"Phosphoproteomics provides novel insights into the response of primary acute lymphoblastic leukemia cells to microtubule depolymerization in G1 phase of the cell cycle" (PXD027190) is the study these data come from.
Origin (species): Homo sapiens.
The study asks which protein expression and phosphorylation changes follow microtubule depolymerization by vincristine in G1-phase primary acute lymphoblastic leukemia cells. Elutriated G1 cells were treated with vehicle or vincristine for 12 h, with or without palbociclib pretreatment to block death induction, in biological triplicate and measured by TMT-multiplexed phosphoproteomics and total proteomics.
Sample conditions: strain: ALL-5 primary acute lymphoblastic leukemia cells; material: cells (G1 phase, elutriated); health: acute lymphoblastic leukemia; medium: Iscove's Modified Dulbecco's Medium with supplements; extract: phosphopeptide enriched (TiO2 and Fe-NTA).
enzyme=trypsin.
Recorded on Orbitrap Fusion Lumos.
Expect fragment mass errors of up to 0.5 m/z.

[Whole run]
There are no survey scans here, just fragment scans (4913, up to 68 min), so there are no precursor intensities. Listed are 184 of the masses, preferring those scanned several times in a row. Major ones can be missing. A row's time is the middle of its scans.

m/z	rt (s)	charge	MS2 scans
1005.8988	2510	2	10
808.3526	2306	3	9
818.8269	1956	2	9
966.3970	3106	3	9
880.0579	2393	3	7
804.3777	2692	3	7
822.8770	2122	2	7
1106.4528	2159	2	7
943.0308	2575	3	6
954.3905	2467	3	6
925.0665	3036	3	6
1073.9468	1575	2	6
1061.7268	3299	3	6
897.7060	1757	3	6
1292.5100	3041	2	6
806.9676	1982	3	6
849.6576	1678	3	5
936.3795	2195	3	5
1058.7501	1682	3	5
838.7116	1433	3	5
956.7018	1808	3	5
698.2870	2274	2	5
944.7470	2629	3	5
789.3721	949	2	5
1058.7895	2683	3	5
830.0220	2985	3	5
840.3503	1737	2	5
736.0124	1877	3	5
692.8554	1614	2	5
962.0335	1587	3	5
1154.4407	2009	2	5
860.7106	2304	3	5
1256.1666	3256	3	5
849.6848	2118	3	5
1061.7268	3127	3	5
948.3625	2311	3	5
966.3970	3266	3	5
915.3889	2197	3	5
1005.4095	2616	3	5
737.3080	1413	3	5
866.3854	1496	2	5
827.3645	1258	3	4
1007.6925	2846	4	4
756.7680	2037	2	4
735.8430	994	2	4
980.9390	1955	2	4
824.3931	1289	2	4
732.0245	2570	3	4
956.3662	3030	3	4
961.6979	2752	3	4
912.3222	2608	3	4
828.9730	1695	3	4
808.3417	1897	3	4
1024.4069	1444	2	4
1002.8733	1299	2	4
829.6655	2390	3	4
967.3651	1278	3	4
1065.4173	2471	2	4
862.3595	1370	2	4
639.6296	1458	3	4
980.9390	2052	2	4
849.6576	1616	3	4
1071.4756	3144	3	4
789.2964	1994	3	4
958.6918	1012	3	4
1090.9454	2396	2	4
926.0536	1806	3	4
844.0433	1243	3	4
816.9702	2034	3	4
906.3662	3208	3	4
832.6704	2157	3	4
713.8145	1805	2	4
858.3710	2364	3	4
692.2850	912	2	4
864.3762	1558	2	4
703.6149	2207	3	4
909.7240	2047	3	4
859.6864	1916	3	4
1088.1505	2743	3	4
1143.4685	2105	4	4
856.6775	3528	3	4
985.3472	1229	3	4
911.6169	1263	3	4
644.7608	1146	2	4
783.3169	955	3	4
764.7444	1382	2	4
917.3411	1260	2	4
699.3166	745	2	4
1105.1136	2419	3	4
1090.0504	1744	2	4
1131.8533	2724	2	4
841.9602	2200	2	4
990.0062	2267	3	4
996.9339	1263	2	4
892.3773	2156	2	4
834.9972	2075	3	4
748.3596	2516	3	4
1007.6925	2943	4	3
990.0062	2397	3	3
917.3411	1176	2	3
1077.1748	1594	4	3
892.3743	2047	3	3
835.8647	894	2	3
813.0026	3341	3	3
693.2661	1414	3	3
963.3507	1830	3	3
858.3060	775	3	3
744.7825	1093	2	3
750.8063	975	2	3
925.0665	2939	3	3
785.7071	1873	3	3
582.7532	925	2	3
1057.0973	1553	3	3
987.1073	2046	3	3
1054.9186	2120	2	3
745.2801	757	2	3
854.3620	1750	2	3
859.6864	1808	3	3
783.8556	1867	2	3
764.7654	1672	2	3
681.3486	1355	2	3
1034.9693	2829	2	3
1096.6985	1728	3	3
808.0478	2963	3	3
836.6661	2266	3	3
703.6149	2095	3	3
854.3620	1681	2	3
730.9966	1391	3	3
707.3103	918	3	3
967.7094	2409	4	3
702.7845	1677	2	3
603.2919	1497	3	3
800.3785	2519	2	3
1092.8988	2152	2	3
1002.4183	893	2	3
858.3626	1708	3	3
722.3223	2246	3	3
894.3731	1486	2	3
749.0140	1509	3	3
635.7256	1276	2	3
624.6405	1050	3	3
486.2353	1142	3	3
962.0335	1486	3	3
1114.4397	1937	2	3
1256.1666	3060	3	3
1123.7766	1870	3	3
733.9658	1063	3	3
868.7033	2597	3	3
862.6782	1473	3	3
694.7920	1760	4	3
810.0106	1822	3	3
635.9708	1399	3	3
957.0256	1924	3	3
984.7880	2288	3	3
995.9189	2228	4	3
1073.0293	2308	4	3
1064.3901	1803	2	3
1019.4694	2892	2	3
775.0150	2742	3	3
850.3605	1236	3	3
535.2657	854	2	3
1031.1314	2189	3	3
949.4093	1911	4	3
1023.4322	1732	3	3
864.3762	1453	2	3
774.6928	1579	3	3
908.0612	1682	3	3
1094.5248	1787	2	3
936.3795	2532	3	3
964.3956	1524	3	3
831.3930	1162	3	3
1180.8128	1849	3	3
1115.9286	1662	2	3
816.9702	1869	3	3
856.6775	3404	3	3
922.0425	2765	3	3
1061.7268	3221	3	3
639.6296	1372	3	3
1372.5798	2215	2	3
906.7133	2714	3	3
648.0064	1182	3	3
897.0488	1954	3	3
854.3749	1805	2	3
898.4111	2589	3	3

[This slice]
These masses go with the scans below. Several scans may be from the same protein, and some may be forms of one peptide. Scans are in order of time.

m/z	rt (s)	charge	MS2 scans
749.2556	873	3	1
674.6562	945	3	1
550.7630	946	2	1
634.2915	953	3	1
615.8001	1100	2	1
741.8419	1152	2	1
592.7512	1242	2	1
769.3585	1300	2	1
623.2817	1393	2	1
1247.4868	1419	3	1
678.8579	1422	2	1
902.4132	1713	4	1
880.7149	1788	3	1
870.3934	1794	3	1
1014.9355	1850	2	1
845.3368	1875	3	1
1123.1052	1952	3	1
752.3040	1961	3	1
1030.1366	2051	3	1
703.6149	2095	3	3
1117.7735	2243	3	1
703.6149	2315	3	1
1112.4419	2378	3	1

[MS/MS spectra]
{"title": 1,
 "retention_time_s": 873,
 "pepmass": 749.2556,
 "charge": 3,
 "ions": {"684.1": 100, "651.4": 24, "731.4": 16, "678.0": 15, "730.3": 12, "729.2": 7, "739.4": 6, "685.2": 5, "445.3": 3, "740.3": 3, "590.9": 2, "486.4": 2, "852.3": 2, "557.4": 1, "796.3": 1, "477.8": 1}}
Marked peaks: nothing assigned
Sequence: not identified

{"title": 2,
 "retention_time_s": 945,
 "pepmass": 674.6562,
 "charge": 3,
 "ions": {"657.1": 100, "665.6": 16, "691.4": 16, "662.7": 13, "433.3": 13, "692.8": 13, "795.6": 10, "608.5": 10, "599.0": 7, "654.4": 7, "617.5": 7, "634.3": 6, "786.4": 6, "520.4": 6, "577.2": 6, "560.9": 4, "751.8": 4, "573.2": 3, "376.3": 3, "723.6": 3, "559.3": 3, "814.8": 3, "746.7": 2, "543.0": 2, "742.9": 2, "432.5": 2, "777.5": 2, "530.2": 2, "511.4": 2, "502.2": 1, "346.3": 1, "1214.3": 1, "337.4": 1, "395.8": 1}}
Marked peaks: 376.3 [y1], 433.3 [y2], 520.4 [y3], 559.3 [y4-H2O], 573.2 [b10^2], 634.3 [y5], 657.1 [b12-H2O^2], 691.4 [y6], 723.6 [b14^2], 751.8 [b15^2], 786.4 [b16-H2O^2], 795.6 [b16^2], 814.8 [b17-H2O^2]
Sequence: [TMT6plex]-TNS[Phospho]TGGSSGSSVGGGSGK[TMT6plex]
Estimated probability: 0.35
Runners-up: [TMT6plex]-TNSTGGS[Phospho]SGSSVGGGSGK[TMT6plex] - 0.15; [TMT6plex]-TNSTGGSS[Phospho]GSSVGGGSGK[TMT6plex] - 0.10; [TMT6plex]-TNST[Phospho]GGSSGSSVGGGSGK[TMT6plex] - 0.10

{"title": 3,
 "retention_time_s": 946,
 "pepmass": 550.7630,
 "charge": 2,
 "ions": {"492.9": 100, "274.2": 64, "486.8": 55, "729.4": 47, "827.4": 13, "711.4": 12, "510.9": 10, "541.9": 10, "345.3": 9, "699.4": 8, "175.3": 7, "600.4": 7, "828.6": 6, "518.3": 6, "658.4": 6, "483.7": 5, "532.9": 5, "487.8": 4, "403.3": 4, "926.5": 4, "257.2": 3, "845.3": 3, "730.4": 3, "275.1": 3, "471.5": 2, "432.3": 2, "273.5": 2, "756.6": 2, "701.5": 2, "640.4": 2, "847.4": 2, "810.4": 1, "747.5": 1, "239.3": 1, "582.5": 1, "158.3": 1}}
Marked peaks: 175.3 [y1], 257.2 [y2-NH3], 274.2 [y2], 345.3 [b1], 403.3 [y3], 432.3 [b2], 541.9 [p-H2O^2], 600.4 [b4-H3PO4], 658.4 [y6-H3PO4], 729.4 [b5-H3PO4], 730.4 [b5-H3PO4 M+1], 827.4 [b5], 926.5 [b6]
Sequence: [TMT6plex]-DSS[Phospho]VEVR
Estimated probability: 0.90
Runners-up: [TMT6plex]-DS[Phospho]SVEVR - 0.05

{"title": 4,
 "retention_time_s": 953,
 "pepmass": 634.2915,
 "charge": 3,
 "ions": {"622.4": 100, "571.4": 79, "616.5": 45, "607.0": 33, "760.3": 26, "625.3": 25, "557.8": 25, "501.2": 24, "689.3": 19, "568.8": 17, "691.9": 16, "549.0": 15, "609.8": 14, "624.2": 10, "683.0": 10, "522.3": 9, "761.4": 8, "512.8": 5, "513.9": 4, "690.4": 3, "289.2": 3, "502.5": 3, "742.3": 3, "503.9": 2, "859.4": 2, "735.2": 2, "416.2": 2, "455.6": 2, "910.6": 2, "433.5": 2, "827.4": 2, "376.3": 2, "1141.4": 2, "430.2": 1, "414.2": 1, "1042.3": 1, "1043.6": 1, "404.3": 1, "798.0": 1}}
Marked peaks: 289.2 [y2], 501.2 [y4], 512.8 [b8-H2O^2], 557.8 [b10-H3PO4^2], 571.4 [b9^2], 607.0 [b10^2], 616.5 [y12^2], 689.3 [y6], 690.4 [y6 M+1], 691.9 [b12-H2O^2], 742.3 [y7-H2O], 760.3 [y7], 761.4 [y7 M+1], 827.4 [b6], 859.4 [y8], 1043.6 [b9-H3PO4]
Sequence: [TMT6plex]-QS[Phospho]SGSATNVASTPDNR
Estimated probability: 0.40
Runners-up: [TMT6plex]-QSS[Phospho]GSATNVASTPDNR - 0.35; [TMT6plex]-QSSGS[Phospho]ATNVASTPDNR - 0.25

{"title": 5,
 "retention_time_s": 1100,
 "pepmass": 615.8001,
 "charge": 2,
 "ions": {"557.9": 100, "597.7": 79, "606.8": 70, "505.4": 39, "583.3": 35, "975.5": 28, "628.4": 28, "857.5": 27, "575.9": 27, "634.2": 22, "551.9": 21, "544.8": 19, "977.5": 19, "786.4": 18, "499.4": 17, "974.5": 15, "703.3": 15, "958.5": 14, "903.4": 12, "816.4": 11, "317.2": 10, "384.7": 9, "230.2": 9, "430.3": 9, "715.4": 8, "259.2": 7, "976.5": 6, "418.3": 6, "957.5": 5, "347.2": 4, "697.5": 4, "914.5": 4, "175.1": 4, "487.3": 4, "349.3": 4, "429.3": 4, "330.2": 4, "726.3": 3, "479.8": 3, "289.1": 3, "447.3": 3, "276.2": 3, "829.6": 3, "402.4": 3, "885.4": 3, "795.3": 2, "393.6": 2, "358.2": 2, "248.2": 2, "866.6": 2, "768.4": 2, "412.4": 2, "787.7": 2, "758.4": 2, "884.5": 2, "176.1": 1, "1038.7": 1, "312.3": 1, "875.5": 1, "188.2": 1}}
Marked peaks: 175.1 [y1], 259.2 [y2-NH3], 276.2 [y2], 289.1 [a1], 317.2 [b1], 330.2 [y3-NH3], 347.2 [y3], 402.4 [a2], 412.4 [b2-H2O], 418.3 [y4], 430.3 [b2], 487.3 [y5-H2O], 499.4 [b3-H3PO4], 505.4 [y5], 606.8 [p-H2O^2], 628.4 [b4-H3PO4], 634.2 [y6], 703.3 [y7-H3PO4], 715.4 [b5-H3PO4], 726.3 [b4], 786.4 [b6-H3PO4], 795.3 [b5-H2O], 816.4 [y8-H3PO4], 857.5 [b7-H3PO4], 884.5 [b6], 914.5 [y8], 958.5 [b8-H3PO4]
Sequence: [TMT6plex]-SLS[Phospho]ESAATR
Estimated probability: 0.99

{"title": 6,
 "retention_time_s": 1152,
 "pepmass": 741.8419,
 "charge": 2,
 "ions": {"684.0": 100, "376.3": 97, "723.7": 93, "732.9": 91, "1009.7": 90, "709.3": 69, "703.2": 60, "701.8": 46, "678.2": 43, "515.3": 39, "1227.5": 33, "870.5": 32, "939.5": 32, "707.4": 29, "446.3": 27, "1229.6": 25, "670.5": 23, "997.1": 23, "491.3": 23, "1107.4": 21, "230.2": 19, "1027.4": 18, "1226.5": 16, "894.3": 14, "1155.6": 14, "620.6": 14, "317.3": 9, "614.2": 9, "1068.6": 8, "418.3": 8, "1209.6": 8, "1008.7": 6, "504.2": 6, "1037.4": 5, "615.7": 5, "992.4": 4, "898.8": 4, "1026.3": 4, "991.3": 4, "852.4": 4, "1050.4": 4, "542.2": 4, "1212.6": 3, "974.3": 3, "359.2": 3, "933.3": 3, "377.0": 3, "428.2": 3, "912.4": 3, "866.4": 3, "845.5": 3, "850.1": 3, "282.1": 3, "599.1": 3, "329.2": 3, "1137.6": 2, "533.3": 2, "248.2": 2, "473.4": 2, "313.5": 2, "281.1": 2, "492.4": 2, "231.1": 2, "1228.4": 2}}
Marked peaks: 317.3 [b1], 359.2 [y1-NH3], 376.3 [y1], 418.3 [a2], 428.2 [b2-H2O], 446.3 [b2], 491.3 [y2], 492.4 [y2 M+1], 515.3 [b3-H3PO4], 678.2 [b4-H3PO4], 707.4 [y4], 732.9 [p-H2O^2], 852.4 [y5-H2O], 870.5 [y5], 894.3 [b6-H3PO4], 939.5 [y6-H3PO4], 974.3 [b6-H2O], 992.4 [b6], 1037.4 [y6], 1068.6 [y7-H3PO4], 1107.4 [b7]
Sequence: [TMT6plex]-SES[Phospho]YSEDK[TMT6plex]
Estimated probability: 0.98

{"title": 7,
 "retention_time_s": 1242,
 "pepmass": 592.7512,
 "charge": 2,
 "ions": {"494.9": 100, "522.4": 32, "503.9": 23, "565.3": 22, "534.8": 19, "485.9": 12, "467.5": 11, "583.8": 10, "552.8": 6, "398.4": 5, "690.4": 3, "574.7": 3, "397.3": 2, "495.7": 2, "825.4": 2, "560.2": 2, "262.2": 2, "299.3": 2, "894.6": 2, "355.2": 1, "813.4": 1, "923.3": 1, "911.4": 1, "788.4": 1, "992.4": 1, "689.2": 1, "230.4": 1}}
Marked peaks: 262.2 [y2], 397.3 [b1], 398.4 [b2-H3PO4], 522.4 [y4], 565.3 [b3-H3PO4], 583.8 [p-H2O^2], 690.4 [y6-H3PO4], 825.4 [b5-H3PO4]
Sequence: [TMT6plex]-S[Phospho]VS[Phospho]PYSR
Estimated probability: 0.99

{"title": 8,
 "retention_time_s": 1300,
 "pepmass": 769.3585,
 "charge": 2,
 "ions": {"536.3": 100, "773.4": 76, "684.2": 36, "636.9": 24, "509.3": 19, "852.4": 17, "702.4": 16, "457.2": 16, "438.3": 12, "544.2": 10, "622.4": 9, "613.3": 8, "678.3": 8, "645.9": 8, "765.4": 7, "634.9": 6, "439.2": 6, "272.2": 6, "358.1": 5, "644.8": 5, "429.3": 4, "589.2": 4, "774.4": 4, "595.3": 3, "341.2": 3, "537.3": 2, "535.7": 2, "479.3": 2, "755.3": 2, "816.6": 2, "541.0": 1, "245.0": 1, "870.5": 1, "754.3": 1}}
Marked peaks: nothing assigned
Sequence: not identified

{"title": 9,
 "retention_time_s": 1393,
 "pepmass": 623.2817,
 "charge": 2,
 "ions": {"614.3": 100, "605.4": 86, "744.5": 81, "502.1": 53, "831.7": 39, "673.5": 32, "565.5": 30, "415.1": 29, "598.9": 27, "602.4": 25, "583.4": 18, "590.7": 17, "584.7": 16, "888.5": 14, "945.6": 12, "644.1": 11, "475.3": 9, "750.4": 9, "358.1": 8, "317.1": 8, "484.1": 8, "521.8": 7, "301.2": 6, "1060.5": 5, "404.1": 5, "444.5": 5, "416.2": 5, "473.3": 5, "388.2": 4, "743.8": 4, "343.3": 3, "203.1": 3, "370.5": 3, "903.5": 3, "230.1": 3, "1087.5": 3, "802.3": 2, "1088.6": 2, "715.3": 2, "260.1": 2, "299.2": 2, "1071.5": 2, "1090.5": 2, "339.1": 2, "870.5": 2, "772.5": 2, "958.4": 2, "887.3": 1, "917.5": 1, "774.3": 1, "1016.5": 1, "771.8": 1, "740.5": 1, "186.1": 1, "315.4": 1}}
Marked peaks: 203.1 [y2-H3PO4], 260.1 [y3-H3PO4], 301.2 [y2], 317.1 [y4-H3PO4], 343.3 [b1], 358.1 [y3], 404.1 [y5-H3PO4], 415.1 [y4], 444.5 [b2], 475.3 [y6-H3PO4], 484.1 [y5-H2O], 502.1 [y5], 602.4 [b4], 614.3 [p-H2O^2], 644.1 [y7], 673.5 [b5], 715.3 [y8], 744.5 [b6], 802.3 [y9], 831.7 [b7], 870.5 [b8-H2O], 888.5 [b8], 945.6 [b9], 1060.5 [b10]
Sequence: [TMT6plex]-ITSAAASGGDS[Phospho]
Estimated probability: 0.99

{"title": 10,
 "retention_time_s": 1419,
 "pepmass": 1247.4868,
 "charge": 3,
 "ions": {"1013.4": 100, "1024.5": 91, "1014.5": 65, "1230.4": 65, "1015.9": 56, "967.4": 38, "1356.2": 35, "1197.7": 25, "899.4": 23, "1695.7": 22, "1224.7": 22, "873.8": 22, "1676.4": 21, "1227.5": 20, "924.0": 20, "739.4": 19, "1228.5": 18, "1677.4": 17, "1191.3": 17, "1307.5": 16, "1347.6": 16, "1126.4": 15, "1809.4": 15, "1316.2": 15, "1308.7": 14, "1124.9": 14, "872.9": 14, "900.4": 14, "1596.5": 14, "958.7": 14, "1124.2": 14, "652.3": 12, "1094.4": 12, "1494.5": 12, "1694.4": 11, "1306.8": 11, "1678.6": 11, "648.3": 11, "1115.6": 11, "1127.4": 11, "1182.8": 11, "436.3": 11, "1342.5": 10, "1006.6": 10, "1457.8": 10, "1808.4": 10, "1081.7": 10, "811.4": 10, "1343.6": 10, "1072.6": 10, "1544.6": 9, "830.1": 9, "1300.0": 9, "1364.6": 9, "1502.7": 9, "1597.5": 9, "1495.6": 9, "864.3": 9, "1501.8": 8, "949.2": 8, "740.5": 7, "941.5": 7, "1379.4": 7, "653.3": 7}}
Marked peaks: 436.3 [y4], 648.3 [b4], 652.3 [y6], 653.3 [y6 M+1], 739.4 [y7], 740.5 [y7 M+1], 811.4 [b5], 872.9 [y16^2], 899.4 [y8], 900.4 [y8 M+1], 1013.4 [y9], 1014.5 [y9 M+1], 1094.4 [b19-H3PO4^2], 1124.2 [y21^2], 1126.4 [y10], 1127.4 [y10 M+1], 1227.5 [y11], 1228.5 [y11 M+1], 1342.5 [y12], 1343.6 [y12 M+1], 1364.6 [b23^2], 1379.4 [b10], 1494.5 [b11], 1495.6 [b11 M+1], 1501.8 [b25^2]
Sequence: [TMT6plex]-SESDYS[Phospho]DGDNDSINSTSNSNDTINC[Carbamidomethyl]SSESSSR
Estimated probability: 0.55
Runners-up: [TMT6plex]-SESDYSDGDNDSINSTSNS[Phospho]NDTINC[Carbamidomethyl]SSESSSR - 0.05; [TMT6plex]-SESDY[Phospho]SDGDNDSINSTSNSNDTINC[Carbamidomethyl]SSESSSR - 0.05; [TMT6plex]-SESDYSDGDNDSINSTS[Phospho]NSNDTINC[Carbamidomethyl]SSESSSR - 0.05

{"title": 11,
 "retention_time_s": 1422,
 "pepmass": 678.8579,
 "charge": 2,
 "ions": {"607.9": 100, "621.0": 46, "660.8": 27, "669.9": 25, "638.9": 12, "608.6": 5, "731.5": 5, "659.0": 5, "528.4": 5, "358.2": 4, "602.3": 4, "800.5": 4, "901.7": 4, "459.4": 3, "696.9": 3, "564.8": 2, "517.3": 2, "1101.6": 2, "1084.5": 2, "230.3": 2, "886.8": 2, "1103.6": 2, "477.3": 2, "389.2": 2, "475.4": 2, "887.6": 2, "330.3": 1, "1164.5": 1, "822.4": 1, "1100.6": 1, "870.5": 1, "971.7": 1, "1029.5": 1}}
Marked peaks: 358.2 [b1], 459.4 [b2], 517.3 [y4], 528.4 [b3-H3PO4], 669.9 [p-H2O^2], 731.5 [y6], 800.5 [y7-H3PO4], 822.4 [b5-H2O], 870.5 [b6-H3PO4], 901.7 [y8-H3PO4], 971.7 [b7-H3PO4], 1084.5 [b8-H3PO4]
Sequence: [TMT6plex]-QTS[Phospho]ITQTIR
Estimated probability: 0.95

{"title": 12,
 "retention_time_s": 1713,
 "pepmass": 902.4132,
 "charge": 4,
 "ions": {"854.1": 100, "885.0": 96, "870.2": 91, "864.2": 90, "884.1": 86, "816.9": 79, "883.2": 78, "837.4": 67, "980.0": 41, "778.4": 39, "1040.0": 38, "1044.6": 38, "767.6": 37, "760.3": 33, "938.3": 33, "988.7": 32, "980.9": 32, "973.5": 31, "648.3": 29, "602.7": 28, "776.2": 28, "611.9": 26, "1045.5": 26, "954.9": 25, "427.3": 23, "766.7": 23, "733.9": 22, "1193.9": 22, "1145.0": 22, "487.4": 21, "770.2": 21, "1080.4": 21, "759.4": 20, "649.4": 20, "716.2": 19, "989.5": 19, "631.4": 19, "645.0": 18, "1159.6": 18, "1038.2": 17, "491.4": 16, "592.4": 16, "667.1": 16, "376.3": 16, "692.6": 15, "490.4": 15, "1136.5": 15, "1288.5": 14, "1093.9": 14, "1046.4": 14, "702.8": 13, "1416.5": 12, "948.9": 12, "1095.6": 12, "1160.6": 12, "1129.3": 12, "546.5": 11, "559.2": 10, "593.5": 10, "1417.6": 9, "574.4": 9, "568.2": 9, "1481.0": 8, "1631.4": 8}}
Marked peaks: 376.3 [y1], 490.4 [y2], 574.4 [y3-NH3], 631.4 [y4-NH3], 648.3 [y4], 692.6 [y14^3], 716.2 [b4], 759.4 [y5-H2O], 776.2 [y10^2], 973.5 [b6], 980.0 [b15-H3PO4^2], 988.7 [y13^2], 1038.2 [y14^2], 1044.6 [b7], 1045.5 [b7 M+1], 1080.4 [b17-H3PO4^2], 1093.9 [b16^2 or y24^3], 1095.6 [y15^2], 1129.3 [b17^2], 1159.6 [b8], 1160.6 [b8 M+1], 1193.9 [b18^2], 1288.5 [b9]
Sequence: [TMT6plex]-VEEEQEADEEDVS[Phospho]EEEAESK[TMT6plex]EGTNK[TMT6plex]
Estimated probability: 0.80
Runners-up: [TMT6plex]-VEEEQEADEEDVSEEEAES[Phospho]K[TMT6plex]EGTNK[TMT6plex] - 0.20

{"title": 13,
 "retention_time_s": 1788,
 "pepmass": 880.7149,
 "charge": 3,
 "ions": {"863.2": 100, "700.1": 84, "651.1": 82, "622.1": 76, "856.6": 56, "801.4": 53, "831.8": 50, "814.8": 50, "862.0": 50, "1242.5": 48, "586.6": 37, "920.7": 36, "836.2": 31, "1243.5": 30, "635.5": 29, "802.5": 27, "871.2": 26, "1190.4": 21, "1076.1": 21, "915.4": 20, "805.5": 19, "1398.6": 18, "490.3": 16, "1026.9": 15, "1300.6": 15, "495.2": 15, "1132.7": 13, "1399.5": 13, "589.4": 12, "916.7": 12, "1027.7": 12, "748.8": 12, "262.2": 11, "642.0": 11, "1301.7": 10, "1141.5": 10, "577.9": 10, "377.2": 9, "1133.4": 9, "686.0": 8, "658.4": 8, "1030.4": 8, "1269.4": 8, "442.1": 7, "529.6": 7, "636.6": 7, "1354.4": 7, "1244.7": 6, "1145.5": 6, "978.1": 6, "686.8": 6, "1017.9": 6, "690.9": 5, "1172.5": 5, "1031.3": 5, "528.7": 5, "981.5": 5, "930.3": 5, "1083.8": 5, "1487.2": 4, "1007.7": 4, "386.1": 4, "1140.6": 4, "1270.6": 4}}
Marked peaks: 262.2 [y2], 377.2 [y3], 490.3 [y4], 495.2 [b2], 528.7 [b7-H3PO4^2], 577.9 [b7^2], 586.6 [b8-H3PO4^2], 589.4 [y5], 622.1 [y11^2], 635.5 [b8^2], 651.1 [b9-H3PO4^2], 658.4 [b3], 700.1 [b9^2], 748.8 [b10^2], 801.4 [y7], 802.5 [y7 M+1], 814.8 [b12-H3PO4^2], 863.2 [b12^2], 915.4 [y8], 920.7 [b13^2], 1030.4 [y9], 1031.3 [y9 M+1], 1076.1 [b16^2], 1083.8 [b17-H3PO4^2], 1132.7 [b17^2], 1133.4 [y19-NH3^2 or y19-H2O^2], 1145.5 [y10], 1190.4 [b18^2], 1242.5 [y11], 1243.5 [y11 M+1], 1269.4 [b8], 1270.6 [b8 M+1], 1300.6 [b9-H3PO4], 1301.7 [b9-H3PO4 M+1], 1398.6 [b9], 1399.5 [b9 M+1]
Sequence: [TMT6plex]-QHYLS[Phospho]SEDEPDDNPDVLDSR
Estimated probability: 0.55
Runners-up: [TMT6plex]-QHYLSS[Phospho]EDEPDDNPDVLDSR - 0.45

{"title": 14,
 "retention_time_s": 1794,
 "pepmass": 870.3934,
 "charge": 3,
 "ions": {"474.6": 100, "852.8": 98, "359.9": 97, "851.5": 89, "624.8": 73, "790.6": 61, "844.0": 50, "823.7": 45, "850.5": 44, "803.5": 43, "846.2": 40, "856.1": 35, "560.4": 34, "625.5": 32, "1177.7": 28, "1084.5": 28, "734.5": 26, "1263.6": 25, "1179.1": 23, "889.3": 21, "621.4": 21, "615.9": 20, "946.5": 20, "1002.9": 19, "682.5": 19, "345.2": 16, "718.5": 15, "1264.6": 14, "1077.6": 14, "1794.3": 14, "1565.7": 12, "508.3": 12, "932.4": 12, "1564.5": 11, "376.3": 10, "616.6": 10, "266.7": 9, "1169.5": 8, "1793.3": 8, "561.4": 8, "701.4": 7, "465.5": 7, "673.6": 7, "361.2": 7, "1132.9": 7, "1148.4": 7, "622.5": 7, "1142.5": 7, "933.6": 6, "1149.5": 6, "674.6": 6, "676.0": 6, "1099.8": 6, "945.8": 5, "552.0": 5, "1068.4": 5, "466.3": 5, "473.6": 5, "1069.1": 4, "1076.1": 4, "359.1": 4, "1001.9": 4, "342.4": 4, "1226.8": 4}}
Marked peaks: 266.7 [y2^2], 345.2 [b1], 359.9 [y4^2], 376.3 [y1], 474.6 [y6^2], 508.3 [b2], 560.4 [y8^2], 615.9 [y9-H2O^2], 621.4 [b3], 622.5 [b3 M+1], 624.8 [y9^2], 682.5 [y10^2], 718.5 [y4], 734.5 [b4], 790.6 [y12^2], 803.5 [b5-H3PO4], 889.3 [b13^2 or y14-H3PO4^2], 932.4 [b6-H3PO4], 946.5 [b14^2], 1002.9 [y16-H3PO4^2], 1068.4 [b17-H3PO4^2], 1132.9 [y17^2], 1148.4 [b8-H3PO4], 1149.5 [b8-H3PO4 M+1], 1263.6 [b9-H3PO4], 1264.6 [b9-H3PO4 M+1], 1564.5 [b12-H3PO4], 1565.7 [b12-H3PO4 M+1]
Sequence: [TMT6plex]-DYLLS[Phospho]ESEDEGDNDGERK[TMT6plex]
Estimated probability: 0.75
Runners-up: [TMT6plex]-DYLLSES[Phospho]EDEGDNDGERK[TMT6plex] - 0.25

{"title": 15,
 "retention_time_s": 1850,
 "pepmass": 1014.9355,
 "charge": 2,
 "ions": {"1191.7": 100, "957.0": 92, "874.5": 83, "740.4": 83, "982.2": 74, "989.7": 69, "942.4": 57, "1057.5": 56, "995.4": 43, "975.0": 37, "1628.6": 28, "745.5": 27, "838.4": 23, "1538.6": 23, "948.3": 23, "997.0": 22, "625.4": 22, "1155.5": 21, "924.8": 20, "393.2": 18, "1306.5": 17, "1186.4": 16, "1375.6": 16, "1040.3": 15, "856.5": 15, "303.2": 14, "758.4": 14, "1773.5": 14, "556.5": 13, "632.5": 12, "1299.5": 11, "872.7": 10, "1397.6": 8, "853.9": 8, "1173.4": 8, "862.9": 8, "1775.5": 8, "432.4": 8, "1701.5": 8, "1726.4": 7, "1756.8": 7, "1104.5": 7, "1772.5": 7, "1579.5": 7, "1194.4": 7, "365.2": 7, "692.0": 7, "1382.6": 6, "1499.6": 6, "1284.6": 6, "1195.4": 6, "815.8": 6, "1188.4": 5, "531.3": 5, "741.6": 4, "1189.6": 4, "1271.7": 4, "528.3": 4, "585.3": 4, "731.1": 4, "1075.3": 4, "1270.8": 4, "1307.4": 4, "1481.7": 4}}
Marked peaks: 303.2 [y2], 365.2 [a1], 393.2 [b1], 432.4 [y3], 528.3 [a2], 531.3 [y4], 556.5 [b2], 625.4 [b3-H3PO4], 632.5 [y5], 740.4 [b4-H3PO4], 741.6 [b4-H3PO4 M+1], 745.5 [y6], 838.4 [b4], 856.5 [y7-H2O], 874.5 [y7], 942.4 [b6-H3PO4], 989.7 [y8], 1040.3 [b6], 1057.5 [b7-H3PO4], 1104.5 [y9], 1155.5 [b7], 1186.4 [b8-H3PO4], 1191.7 [y10], 1284.6 [b8], 1299.5 [b9-H3PO4], 1306.5 [y11], 1307.4 [y11 M+1], 1375.6 [y12-H3PO4], 1397.6 [b9], 1499.6 [b11-H3PO4], 1538.6 [y13-H3PO4], 1628.6 [b12-H3PO4], 1756.8 [b13-H3PO4]
Sequence: [TMT6plex]-YYS[Phospho]DSDDELTVEQR
Estimated probability: 0.90
Runners-up: [TMT6plex]-YYSDS[Phospho]DDELTVEQR - 0.10

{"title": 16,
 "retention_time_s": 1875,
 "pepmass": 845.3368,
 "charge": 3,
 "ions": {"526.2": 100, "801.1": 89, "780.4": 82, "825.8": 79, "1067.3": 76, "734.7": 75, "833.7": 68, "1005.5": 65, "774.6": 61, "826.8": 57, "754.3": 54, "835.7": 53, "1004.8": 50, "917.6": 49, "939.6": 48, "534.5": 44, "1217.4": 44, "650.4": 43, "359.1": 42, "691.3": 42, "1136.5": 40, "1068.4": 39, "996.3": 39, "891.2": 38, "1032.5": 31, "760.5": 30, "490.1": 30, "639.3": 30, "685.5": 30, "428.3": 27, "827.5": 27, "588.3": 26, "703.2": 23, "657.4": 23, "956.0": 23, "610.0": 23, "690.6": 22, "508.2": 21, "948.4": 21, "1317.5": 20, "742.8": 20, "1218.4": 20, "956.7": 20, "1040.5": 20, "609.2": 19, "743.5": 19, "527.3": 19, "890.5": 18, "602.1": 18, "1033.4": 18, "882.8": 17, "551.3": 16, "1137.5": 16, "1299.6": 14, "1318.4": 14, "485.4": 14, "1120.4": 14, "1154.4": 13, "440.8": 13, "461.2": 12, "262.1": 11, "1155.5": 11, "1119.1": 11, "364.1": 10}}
Marked peaks: 262.1 [y2], 359.1 [y3], 428.3 [y4-H3PO4], 508.2 [y4-H2O], 526.2 [y4], 527.3 [y4 M+1], 588.3 [b3], 609.2 [y10^2], 639.3 [y5], 650.4 [b10-H2O^2], 657.4 [b4-H3PO4], 685.5 [y12-H3PO4^2], 690.6 [y11^2], 703.2 [b12-H3PO4^2], 734.7 [y12^2], 742.8 [b12-H2O^2], 754.3 [y6], 760.5 [b13-H3PO4^2], 890.5 [y16^2], 891.2 [b14^2], 917.6 [y7], 939.6 [b15-H2O^2 or b6], 948.4 [b15^2], 956.0 [b16-H3PO4^2], 996.3 [b7], 1004.8 [b16^2], 1032.5 [y8], 1033.4 [y8 M+1], 1067.3 [b8], 1068.4 [b8 M+1], 1154.4 [b9], 1155.5 [b9 M+1], 1217.4 [y10], 1218.4 [y10 M+1], 1317.5 [b10], 1318.4 [b10 M+1]
Sequence: [TMT6plex]-QDDS[Phospho]PSGASYGQDYDLS[Phospho]PSR
Estimated probability: 0.80
Runners-up: [TMT6plex]-QDDS[Phospho]PSGASYGQDYDLSPS[Phospho]R - 0.15

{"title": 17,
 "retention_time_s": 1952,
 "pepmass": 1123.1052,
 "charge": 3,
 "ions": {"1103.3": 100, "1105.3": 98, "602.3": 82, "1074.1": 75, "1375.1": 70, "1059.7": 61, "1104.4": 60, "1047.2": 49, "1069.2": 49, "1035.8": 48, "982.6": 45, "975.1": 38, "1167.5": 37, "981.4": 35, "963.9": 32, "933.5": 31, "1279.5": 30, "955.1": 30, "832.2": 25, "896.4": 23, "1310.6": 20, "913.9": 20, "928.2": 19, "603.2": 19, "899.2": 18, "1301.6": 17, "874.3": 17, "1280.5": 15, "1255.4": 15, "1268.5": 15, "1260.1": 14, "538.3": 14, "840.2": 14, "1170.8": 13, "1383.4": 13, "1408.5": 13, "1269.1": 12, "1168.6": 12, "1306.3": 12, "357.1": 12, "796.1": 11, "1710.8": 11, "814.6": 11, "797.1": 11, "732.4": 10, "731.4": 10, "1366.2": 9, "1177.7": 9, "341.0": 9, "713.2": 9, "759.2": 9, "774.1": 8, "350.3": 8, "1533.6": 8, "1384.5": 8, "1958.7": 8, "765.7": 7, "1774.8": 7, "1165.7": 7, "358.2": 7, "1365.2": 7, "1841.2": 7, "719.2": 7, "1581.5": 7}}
Marked peaks: 602.3 [y5], 603.2 [y5 M+1], 713.2 [y6-H2O], 731.4 [y6 or y13-H2O^2], 796.1 [b5], 832.2 [y7], 933.5 [y8], 1047.2 [y9], 1165.7 [y20^2], 1167.5 [b8], 1168.6 [b8 M+1], 1268.5 [b20^2 or a9], 1279.5 [y11], 1280.5 [y11 M+1], 1383.4 [b23-H3PO4^2 or b22^2], 1408.5 [y12]
Sequence: [TMT6plex]-GNS[Phospho]VEELEEM[Oxidation]DSQDAEMTNTTEPM[Oxidation]DHS
Estimated probability: 0.85

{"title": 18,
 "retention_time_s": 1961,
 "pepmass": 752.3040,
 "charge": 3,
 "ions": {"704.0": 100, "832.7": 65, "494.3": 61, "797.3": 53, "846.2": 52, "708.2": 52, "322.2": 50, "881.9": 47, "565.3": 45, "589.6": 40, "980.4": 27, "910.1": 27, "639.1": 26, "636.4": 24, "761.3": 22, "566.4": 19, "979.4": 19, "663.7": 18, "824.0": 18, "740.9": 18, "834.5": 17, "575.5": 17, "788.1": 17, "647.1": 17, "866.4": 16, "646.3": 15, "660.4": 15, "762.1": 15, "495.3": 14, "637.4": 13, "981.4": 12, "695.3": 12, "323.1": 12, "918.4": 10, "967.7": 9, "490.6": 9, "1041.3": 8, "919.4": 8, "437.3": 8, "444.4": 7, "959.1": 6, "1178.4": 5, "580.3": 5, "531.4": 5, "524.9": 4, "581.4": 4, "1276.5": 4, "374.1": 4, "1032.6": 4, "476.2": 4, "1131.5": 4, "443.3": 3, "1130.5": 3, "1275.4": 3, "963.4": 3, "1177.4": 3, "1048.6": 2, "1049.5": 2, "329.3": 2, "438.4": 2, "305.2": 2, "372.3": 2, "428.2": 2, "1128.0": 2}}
Marked peaks: 322.2 [y2], 329.3 [b1], 437.3 [y3], 438.4 [y3 M+1], 444.4 [b2], 476.2 [y4-H2O], 490.6 [y9^2 or b7^2], 494.3 [y4], 495.3 [y4 M+1], 531.4 [b3], 565.3 [y5], 566.4 [y5 M+1], 589.6 [b9-H3PO4^2], 636.4 [y6], 637.4 [y6 M+1], 639.1 [y11^2], 646.3 [b10-H3PO4^2], 660.4 [b4], 695.3 [b10^2], 704.0 [b11-H3PO4^2], 797.3 [b13-H3PO4^2], 832.7 [b14-H3PO4^2], 846.2 [b13^2], 866.4 [y8], 910.1 [b15^2], 918.4 [b16-H3PO4^2], 967.7 [b16^2], 979.4 [b7], 980.4 [y9], 981.4 [y9 M+1], 1041.3 [b17^2], 1048.6 [b8-H3PO4], 1276.5 [y11]
Sequence: [TMT6plex]-VDSEGDFS[Phospho]ENDDAAGDFR
Estimated probability: 0.99

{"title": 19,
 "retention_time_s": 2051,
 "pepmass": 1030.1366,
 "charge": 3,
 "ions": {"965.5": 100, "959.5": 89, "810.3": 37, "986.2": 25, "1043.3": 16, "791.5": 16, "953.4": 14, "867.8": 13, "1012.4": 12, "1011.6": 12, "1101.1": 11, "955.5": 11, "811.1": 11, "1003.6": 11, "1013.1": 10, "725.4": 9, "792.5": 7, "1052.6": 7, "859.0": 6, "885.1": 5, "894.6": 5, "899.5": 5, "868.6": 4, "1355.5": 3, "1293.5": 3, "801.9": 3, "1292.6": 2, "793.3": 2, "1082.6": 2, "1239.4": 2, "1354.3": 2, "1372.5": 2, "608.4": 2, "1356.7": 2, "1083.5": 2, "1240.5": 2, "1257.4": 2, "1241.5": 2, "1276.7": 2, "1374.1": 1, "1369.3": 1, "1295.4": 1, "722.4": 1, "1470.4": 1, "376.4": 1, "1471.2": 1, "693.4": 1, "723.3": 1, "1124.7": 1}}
Marked peaks: 791.5 [b5-H3PO4], 792.5 [b5-H3PO4 M+1], 810.3 [y12^2], 867.8 [y13^2], 959.5 [y15-H2O^2], 986.2 [b6], 1043.3 [y16-H2O^2 or b16-H2O^2], 1082.6 [y7], 1083.5 [y7 M+1], 1355.5 [b9], 1372.5 [b10-H3PO4]
Sequence: [TMT6plex]-SYQNS[Phospho]PS[Phospho]SDDGIRPLPEYSTEK[TMT6plex]
Estimated probability: 0.55
Runners-up: [TMT6plex]-SYQNS[Phospho]PSS[Phospho]DDGIRPLPEYSTEK[TMT6plex] - 0.35; [TMT6plex]-SYQNSPS[Phospho]S[Phospho]DDGIRPLPEYSTEK[TMT6plex] - 0.10

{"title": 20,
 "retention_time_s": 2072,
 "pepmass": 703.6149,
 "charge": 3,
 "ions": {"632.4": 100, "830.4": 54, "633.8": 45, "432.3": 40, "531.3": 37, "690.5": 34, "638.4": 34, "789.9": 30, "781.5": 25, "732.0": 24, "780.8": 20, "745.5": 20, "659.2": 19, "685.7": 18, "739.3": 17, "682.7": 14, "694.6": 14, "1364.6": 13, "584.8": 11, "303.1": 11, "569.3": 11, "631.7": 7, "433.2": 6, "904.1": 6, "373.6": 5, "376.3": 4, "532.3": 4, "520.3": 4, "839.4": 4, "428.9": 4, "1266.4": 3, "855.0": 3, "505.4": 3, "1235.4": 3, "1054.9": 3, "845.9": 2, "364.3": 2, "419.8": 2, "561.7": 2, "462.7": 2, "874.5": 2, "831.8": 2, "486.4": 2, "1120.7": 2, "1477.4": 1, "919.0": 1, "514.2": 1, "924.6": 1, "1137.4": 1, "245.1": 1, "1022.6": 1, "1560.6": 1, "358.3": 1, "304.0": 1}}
Marked peaks: 303.1 [y2], 373.6 [y6^2], 428.9 [y7-H2O^2], 432.3 [y3], 433.2 [y3 M+1], 531.3 [y4], 532.3 [y4 M+1], 569.3 [b7-H3PO4^2], 632.4 [y5], 633.8 [b8-H3PO4^2], 682.7 [b8^2], 690.5 [b9-H3PO4^2], 739.3 [b9^2], 745.5 [y6], 780.8 [b10-H2O^2], 789.9 [b10^2], 830.4 [b11-H2O^2], 839.4 [b11^2], 855.0 [b12-H3PO4^2], 874.5 [y7], 904.1 [b12^2], 1137.4 [b7-H3PO4], 1235.4 [b7], 1266.4 [b8-H3PO4], 1364.6 [b8]
Sequence: [TMT6plex]-Y[Phospho]YSDS[Phospho]DDELTVEQR
Estimated probability: 0.30
Runners-up: [TMT6plex]-YYS[Phospho]DS[Phospho]DDELTVEQR - 0.25; [TMT6plex]-Y[Phospho]YS[Phospho]DSDDELTVEQR - 0.25; [TMT6plex]-YY[Phospho]SDS[Phospho]DDELTVEQR - 0.15

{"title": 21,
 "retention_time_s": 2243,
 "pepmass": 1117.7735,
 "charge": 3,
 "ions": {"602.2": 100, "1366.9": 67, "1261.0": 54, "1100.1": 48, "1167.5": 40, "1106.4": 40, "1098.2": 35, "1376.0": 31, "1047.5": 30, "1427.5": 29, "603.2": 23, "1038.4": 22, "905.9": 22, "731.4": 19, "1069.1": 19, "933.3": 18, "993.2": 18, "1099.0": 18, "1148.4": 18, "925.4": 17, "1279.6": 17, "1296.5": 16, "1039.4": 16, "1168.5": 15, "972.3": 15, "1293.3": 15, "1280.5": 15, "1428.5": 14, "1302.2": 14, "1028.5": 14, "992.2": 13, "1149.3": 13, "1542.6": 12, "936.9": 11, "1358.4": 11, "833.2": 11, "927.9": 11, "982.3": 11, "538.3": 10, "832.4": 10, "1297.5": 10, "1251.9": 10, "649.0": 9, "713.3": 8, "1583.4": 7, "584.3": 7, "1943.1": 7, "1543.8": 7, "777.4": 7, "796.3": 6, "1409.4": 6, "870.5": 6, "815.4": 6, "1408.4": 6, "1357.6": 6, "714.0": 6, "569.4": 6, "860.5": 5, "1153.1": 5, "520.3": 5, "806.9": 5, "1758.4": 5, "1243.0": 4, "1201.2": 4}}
Against scan 17, this peptide measures about 16.00 Da lighter. The peaks in common include that scan's b5, b8, y5, y7, y8, y9 and y12.
Marked peaks: 569.4 [b4-H3PO4], 602.2 [y5], 603.2 [y5 M+1], 713.3 [y6-H2O], 731.4 [y6 or y13-H2O^2], 796.3 [b5], 815.4 [b12^2], 832.4 [y7], 870.5 [b13-H2O^2], 925.4 [b6], 927.9 [b14-H2O^2], 933.3 [y8], 936.9 [b14^2], 972.3 [b15^2], 1028.5 [y18^2], 1038.4 [b7], 1039.4 [b7 M+1], 1047.5 [y9], 1148.4 [y10], 1149.3 [y10 M+1], 1153.1 [b18^2], 1167.5 [b8], 1168.5 [b8 M+1], 1261.0 [b20^2], 1279.6 [y11 or b9-NH3], 1296.5 [b9], 1297.5 [b9 M+1], 1302.2 [b21-H2O^2], 1376.0 [b22^2], 1408.4 [y12], 1427.5 [b10], 1428.5 [b10 M+1], 1542.6 [b11], 1543.8 [b11 M+1]
Sequence: [TMT6plex]-GNS[Phospho]VEELEEMDSQDAEMTNTTEPM[Oxidation]DHS
Estimated probability: 0.99

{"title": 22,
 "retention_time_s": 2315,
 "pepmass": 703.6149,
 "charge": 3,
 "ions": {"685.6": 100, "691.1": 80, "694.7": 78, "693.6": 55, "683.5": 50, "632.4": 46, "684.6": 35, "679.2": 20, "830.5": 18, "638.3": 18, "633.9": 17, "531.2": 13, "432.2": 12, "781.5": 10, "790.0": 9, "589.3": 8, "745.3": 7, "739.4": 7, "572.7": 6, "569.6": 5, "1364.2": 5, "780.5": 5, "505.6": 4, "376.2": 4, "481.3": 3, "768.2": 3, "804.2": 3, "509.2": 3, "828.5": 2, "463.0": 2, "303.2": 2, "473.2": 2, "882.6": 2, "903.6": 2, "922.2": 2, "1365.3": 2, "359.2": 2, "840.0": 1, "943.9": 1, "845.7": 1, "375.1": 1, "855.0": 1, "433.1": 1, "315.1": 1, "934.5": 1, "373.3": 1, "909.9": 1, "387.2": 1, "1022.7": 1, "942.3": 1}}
Marked peaks: 303.2 [y2], 432.2 [y3], 433.1 [y3 M+1], 531.2 [y4], 569.6 [b7-H3PO4^2], 632.4 [y5], 633.9 [b8-H3PO4^2], 693.6 [y11^2], 739.4 [b9^2], 745.3 [y6], 768.2 [y12-H2O^2], 790.0 [b10^2], 830.5 [b11-H2O^2], 1364.2 [b8], 1365.3 [b8 M+1]
Sequence: [TMT6plex]-YYS[Phospho]DS[Phospho]DDELTVEQR
Estimated probability: 0.50
Runners-up: [TMT6plex]-YY[Phospho]SDS[Phospho]DDELTVEQR - 0.15; [TMT6plex]-YY[Phospho]S[Phospho]DSDDELTVEQR - 0.10; [TMT6plex]-Y[Phospho]YS[Phospho]DSDDELTVEQR - 0.10

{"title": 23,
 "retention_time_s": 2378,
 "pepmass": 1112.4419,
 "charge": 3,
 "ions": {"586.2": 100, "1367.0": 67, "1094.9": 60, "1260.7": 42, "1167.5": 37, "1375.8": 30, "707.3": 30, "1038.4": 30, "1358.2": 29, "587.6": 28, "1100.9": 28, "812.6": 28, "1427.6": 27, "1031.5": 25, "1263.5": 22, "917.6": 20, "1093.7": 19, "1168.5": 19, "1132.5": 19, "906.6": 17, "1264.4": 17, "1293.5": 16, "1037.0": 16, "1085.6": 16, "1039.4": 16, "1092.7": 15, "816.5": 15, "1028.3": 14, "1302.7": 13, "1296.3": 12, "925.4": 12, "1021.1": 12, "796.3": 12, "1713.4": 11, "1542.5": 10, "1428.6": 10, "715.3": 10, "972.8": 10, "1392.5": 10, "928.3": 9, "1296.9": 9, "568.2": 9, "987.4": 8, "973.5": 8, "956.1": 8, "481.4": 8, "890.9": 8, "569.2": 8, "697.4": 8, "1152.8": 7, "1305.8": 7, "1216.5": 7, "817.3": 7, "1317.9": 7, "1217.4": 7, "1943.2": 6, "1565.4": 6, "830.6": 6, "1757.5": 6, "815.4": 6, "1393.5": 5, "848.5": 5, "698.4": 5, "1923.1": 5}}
Relative to scan 21, this peptide measures about 15.99 Da lighter. Shared peaks include scan 21's b8, b10, b11, b12^2, b15^2, b18^2, b20^2 and b22^2. Moved by the same mass: that scan's y5 to 586.2, y7 to 816.5, y8 to 917.6, y9 to 1031.5, y10 to 1132.5.
Marked peaks: 568.2 [b3 or y5-H2O], 586.2 [y5], 715.3 [y6], 796.3 [b5], 815.4 [b12^2], 816.5 [y7], 817.3 [y7 M+1], 830.6 [b13-H3PO4^2], 917.6 [y8], 925.4 [b6], 972.8 [b15^2], 1031.5 [y9], 1037.0 [b16^2], 1038.4 [b7], 1039.4 [b7 M+1], 1093.7 [b17-H2O^2], 1132.5 [y10], 1152.8 [b18^2], 1167.5 [b8], 1168.5 [b8 M+1], 1260.7 [b20^2], 1263.5 [y11], 1264.4 [y11 M+1], 1367.0 [b22-H2O^2], 1375.8 [b22^2], 1392.5 [y12], 1393.5 [y12 M+1], 1427.6 [b10], 1428.6 [b10 M+1], 1542.5 [b11]
Sequence: [TMT6plex]-GNS[Phospho]VEELEEMDSQDAEMTNTTEPMDHS
Estimated probability: 0.99

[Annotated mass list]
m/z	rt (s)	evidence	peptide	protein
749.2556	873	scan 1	unknown	-
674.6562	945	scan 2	[TMT6plex]-TNS[Phospho]TGGSSGSSVGGGSGK[TMT6plex] (only a guess)	ERC1, if the peptide is right
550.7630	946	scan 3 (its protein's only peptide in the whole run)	[TMT6plex]-DSS[Phospho]VEVR (site uncertain)	EIF3D (rests on one peptide)
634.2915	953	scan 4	[TMT6plex]-QS[Phospho]SGSATNVASTPDNR (site uncertain)	CLASP1
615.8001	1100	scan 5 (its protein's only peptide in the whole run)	[TMT6plex]-SLS[Phospho]ESAATR	RGS12 (rests on one peptide)
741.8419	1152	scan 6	[TMT6plex]-SES[Phospho]YSEDK[TMT6plex]	BOD1L1
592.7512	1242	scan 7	[TMT6plex]-S[Phospho]VS[Phospho]PYSR	CDK12
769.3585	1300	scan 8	unknown	-
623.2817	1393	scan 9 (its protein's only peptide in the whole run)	[TMT6plex]-ITSAAASGGDS[Phospho]	GRAMD4 (rests on one peptide)
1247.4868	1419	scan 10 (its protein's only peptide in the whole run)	[TMT6plex]-SESDYS[Phospho]DGDNDSINSTSNSNDTINC[Carbamidomethyl]SSESSSR (uncertain)	IQSEC1, if the peptide is right (rests on one peptide)
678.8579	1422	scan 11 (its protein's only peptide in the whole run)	[TMT6plex]-QTS[Phospho]ITQTIR	RHBDF1 (rests on one peptide)
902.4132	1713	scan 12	[TMT6plex]-VEEEQEADEEDVS[Phospho]EEEAESK[TMT6plex]EGTNK[TMT6plex] (site uncertain)	TMX1
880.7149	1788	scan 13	[TMT6plex]-QHYLS[Phospho]SEDEPDDNPDVLDSR (site uncertain)	BOD1L1
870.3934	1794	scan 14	[TMT6plex]-DYLLS[Phospho]ESEDEGDNDGERK[TMT6plex] (site uncertain)	UTP14A
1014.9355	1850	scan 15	[TMT6plex]-YYS[Phospho]DSDDELTVEQR (site uncertain)	BOD1L1
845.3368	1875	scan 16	[TMT6plex]-QDDS[Phospho]PSGASYGQDYDLS[Phospho]PSR (site uncertain)	CDK12
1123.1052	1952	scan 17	[TMT6plex]-GNS[Phospho]VEELEEM[Oxidation]DSQDAEMTNTTEPM[Oxidation]DHS	VCPIP1
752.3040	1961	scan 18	[TMT6plex]-VDSEGDFS[Phospho]ENDDAAGDFR	AKAP8
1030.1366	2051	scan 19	[TMT6plex]-SYQNS[Phospho]PS[Phospho]SDDGIRPLPEYSTEK[TMT6plex] (site uncertain)	MED1
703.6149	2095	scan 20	[TMT6plex]-Y[Phospho]YSDS[Phospho]DDELTVEQR (site uncertain)	BOD1L1
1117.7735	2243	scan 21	[TMT6plex]-GNS[Phospho]VEELEEMDSQDAEMTNTTEPM[Oxidation]DHS	VCPIP1
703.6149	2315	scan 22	[TMT6plex]-YYS[Phospho]DS[Phospho]DDELTVEQR (site uncertain)	BOD1L1
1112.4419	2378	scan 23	[TMT6plex]-GNS[Phospho]VEELEEMDSQDAEMTNTTEPMDHS	VCPIP1

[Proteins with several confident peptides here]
- Scans 6, 13, 15, 20 and 22: 3 peptides of Biorientation of chromosomes in cell division protein 1-like 1 (BOD1L1, Q8NFC6). These scans cover residues 480-493, 868-875 and 2775-2794 of its 3051 residues.
- Scans 7 and 16: 2 peptides of Cyclin-dependent kinase 12 (CDK12, Q9NYV4). These scans cover residues 233-252 and 301-307 of its 1490 residues.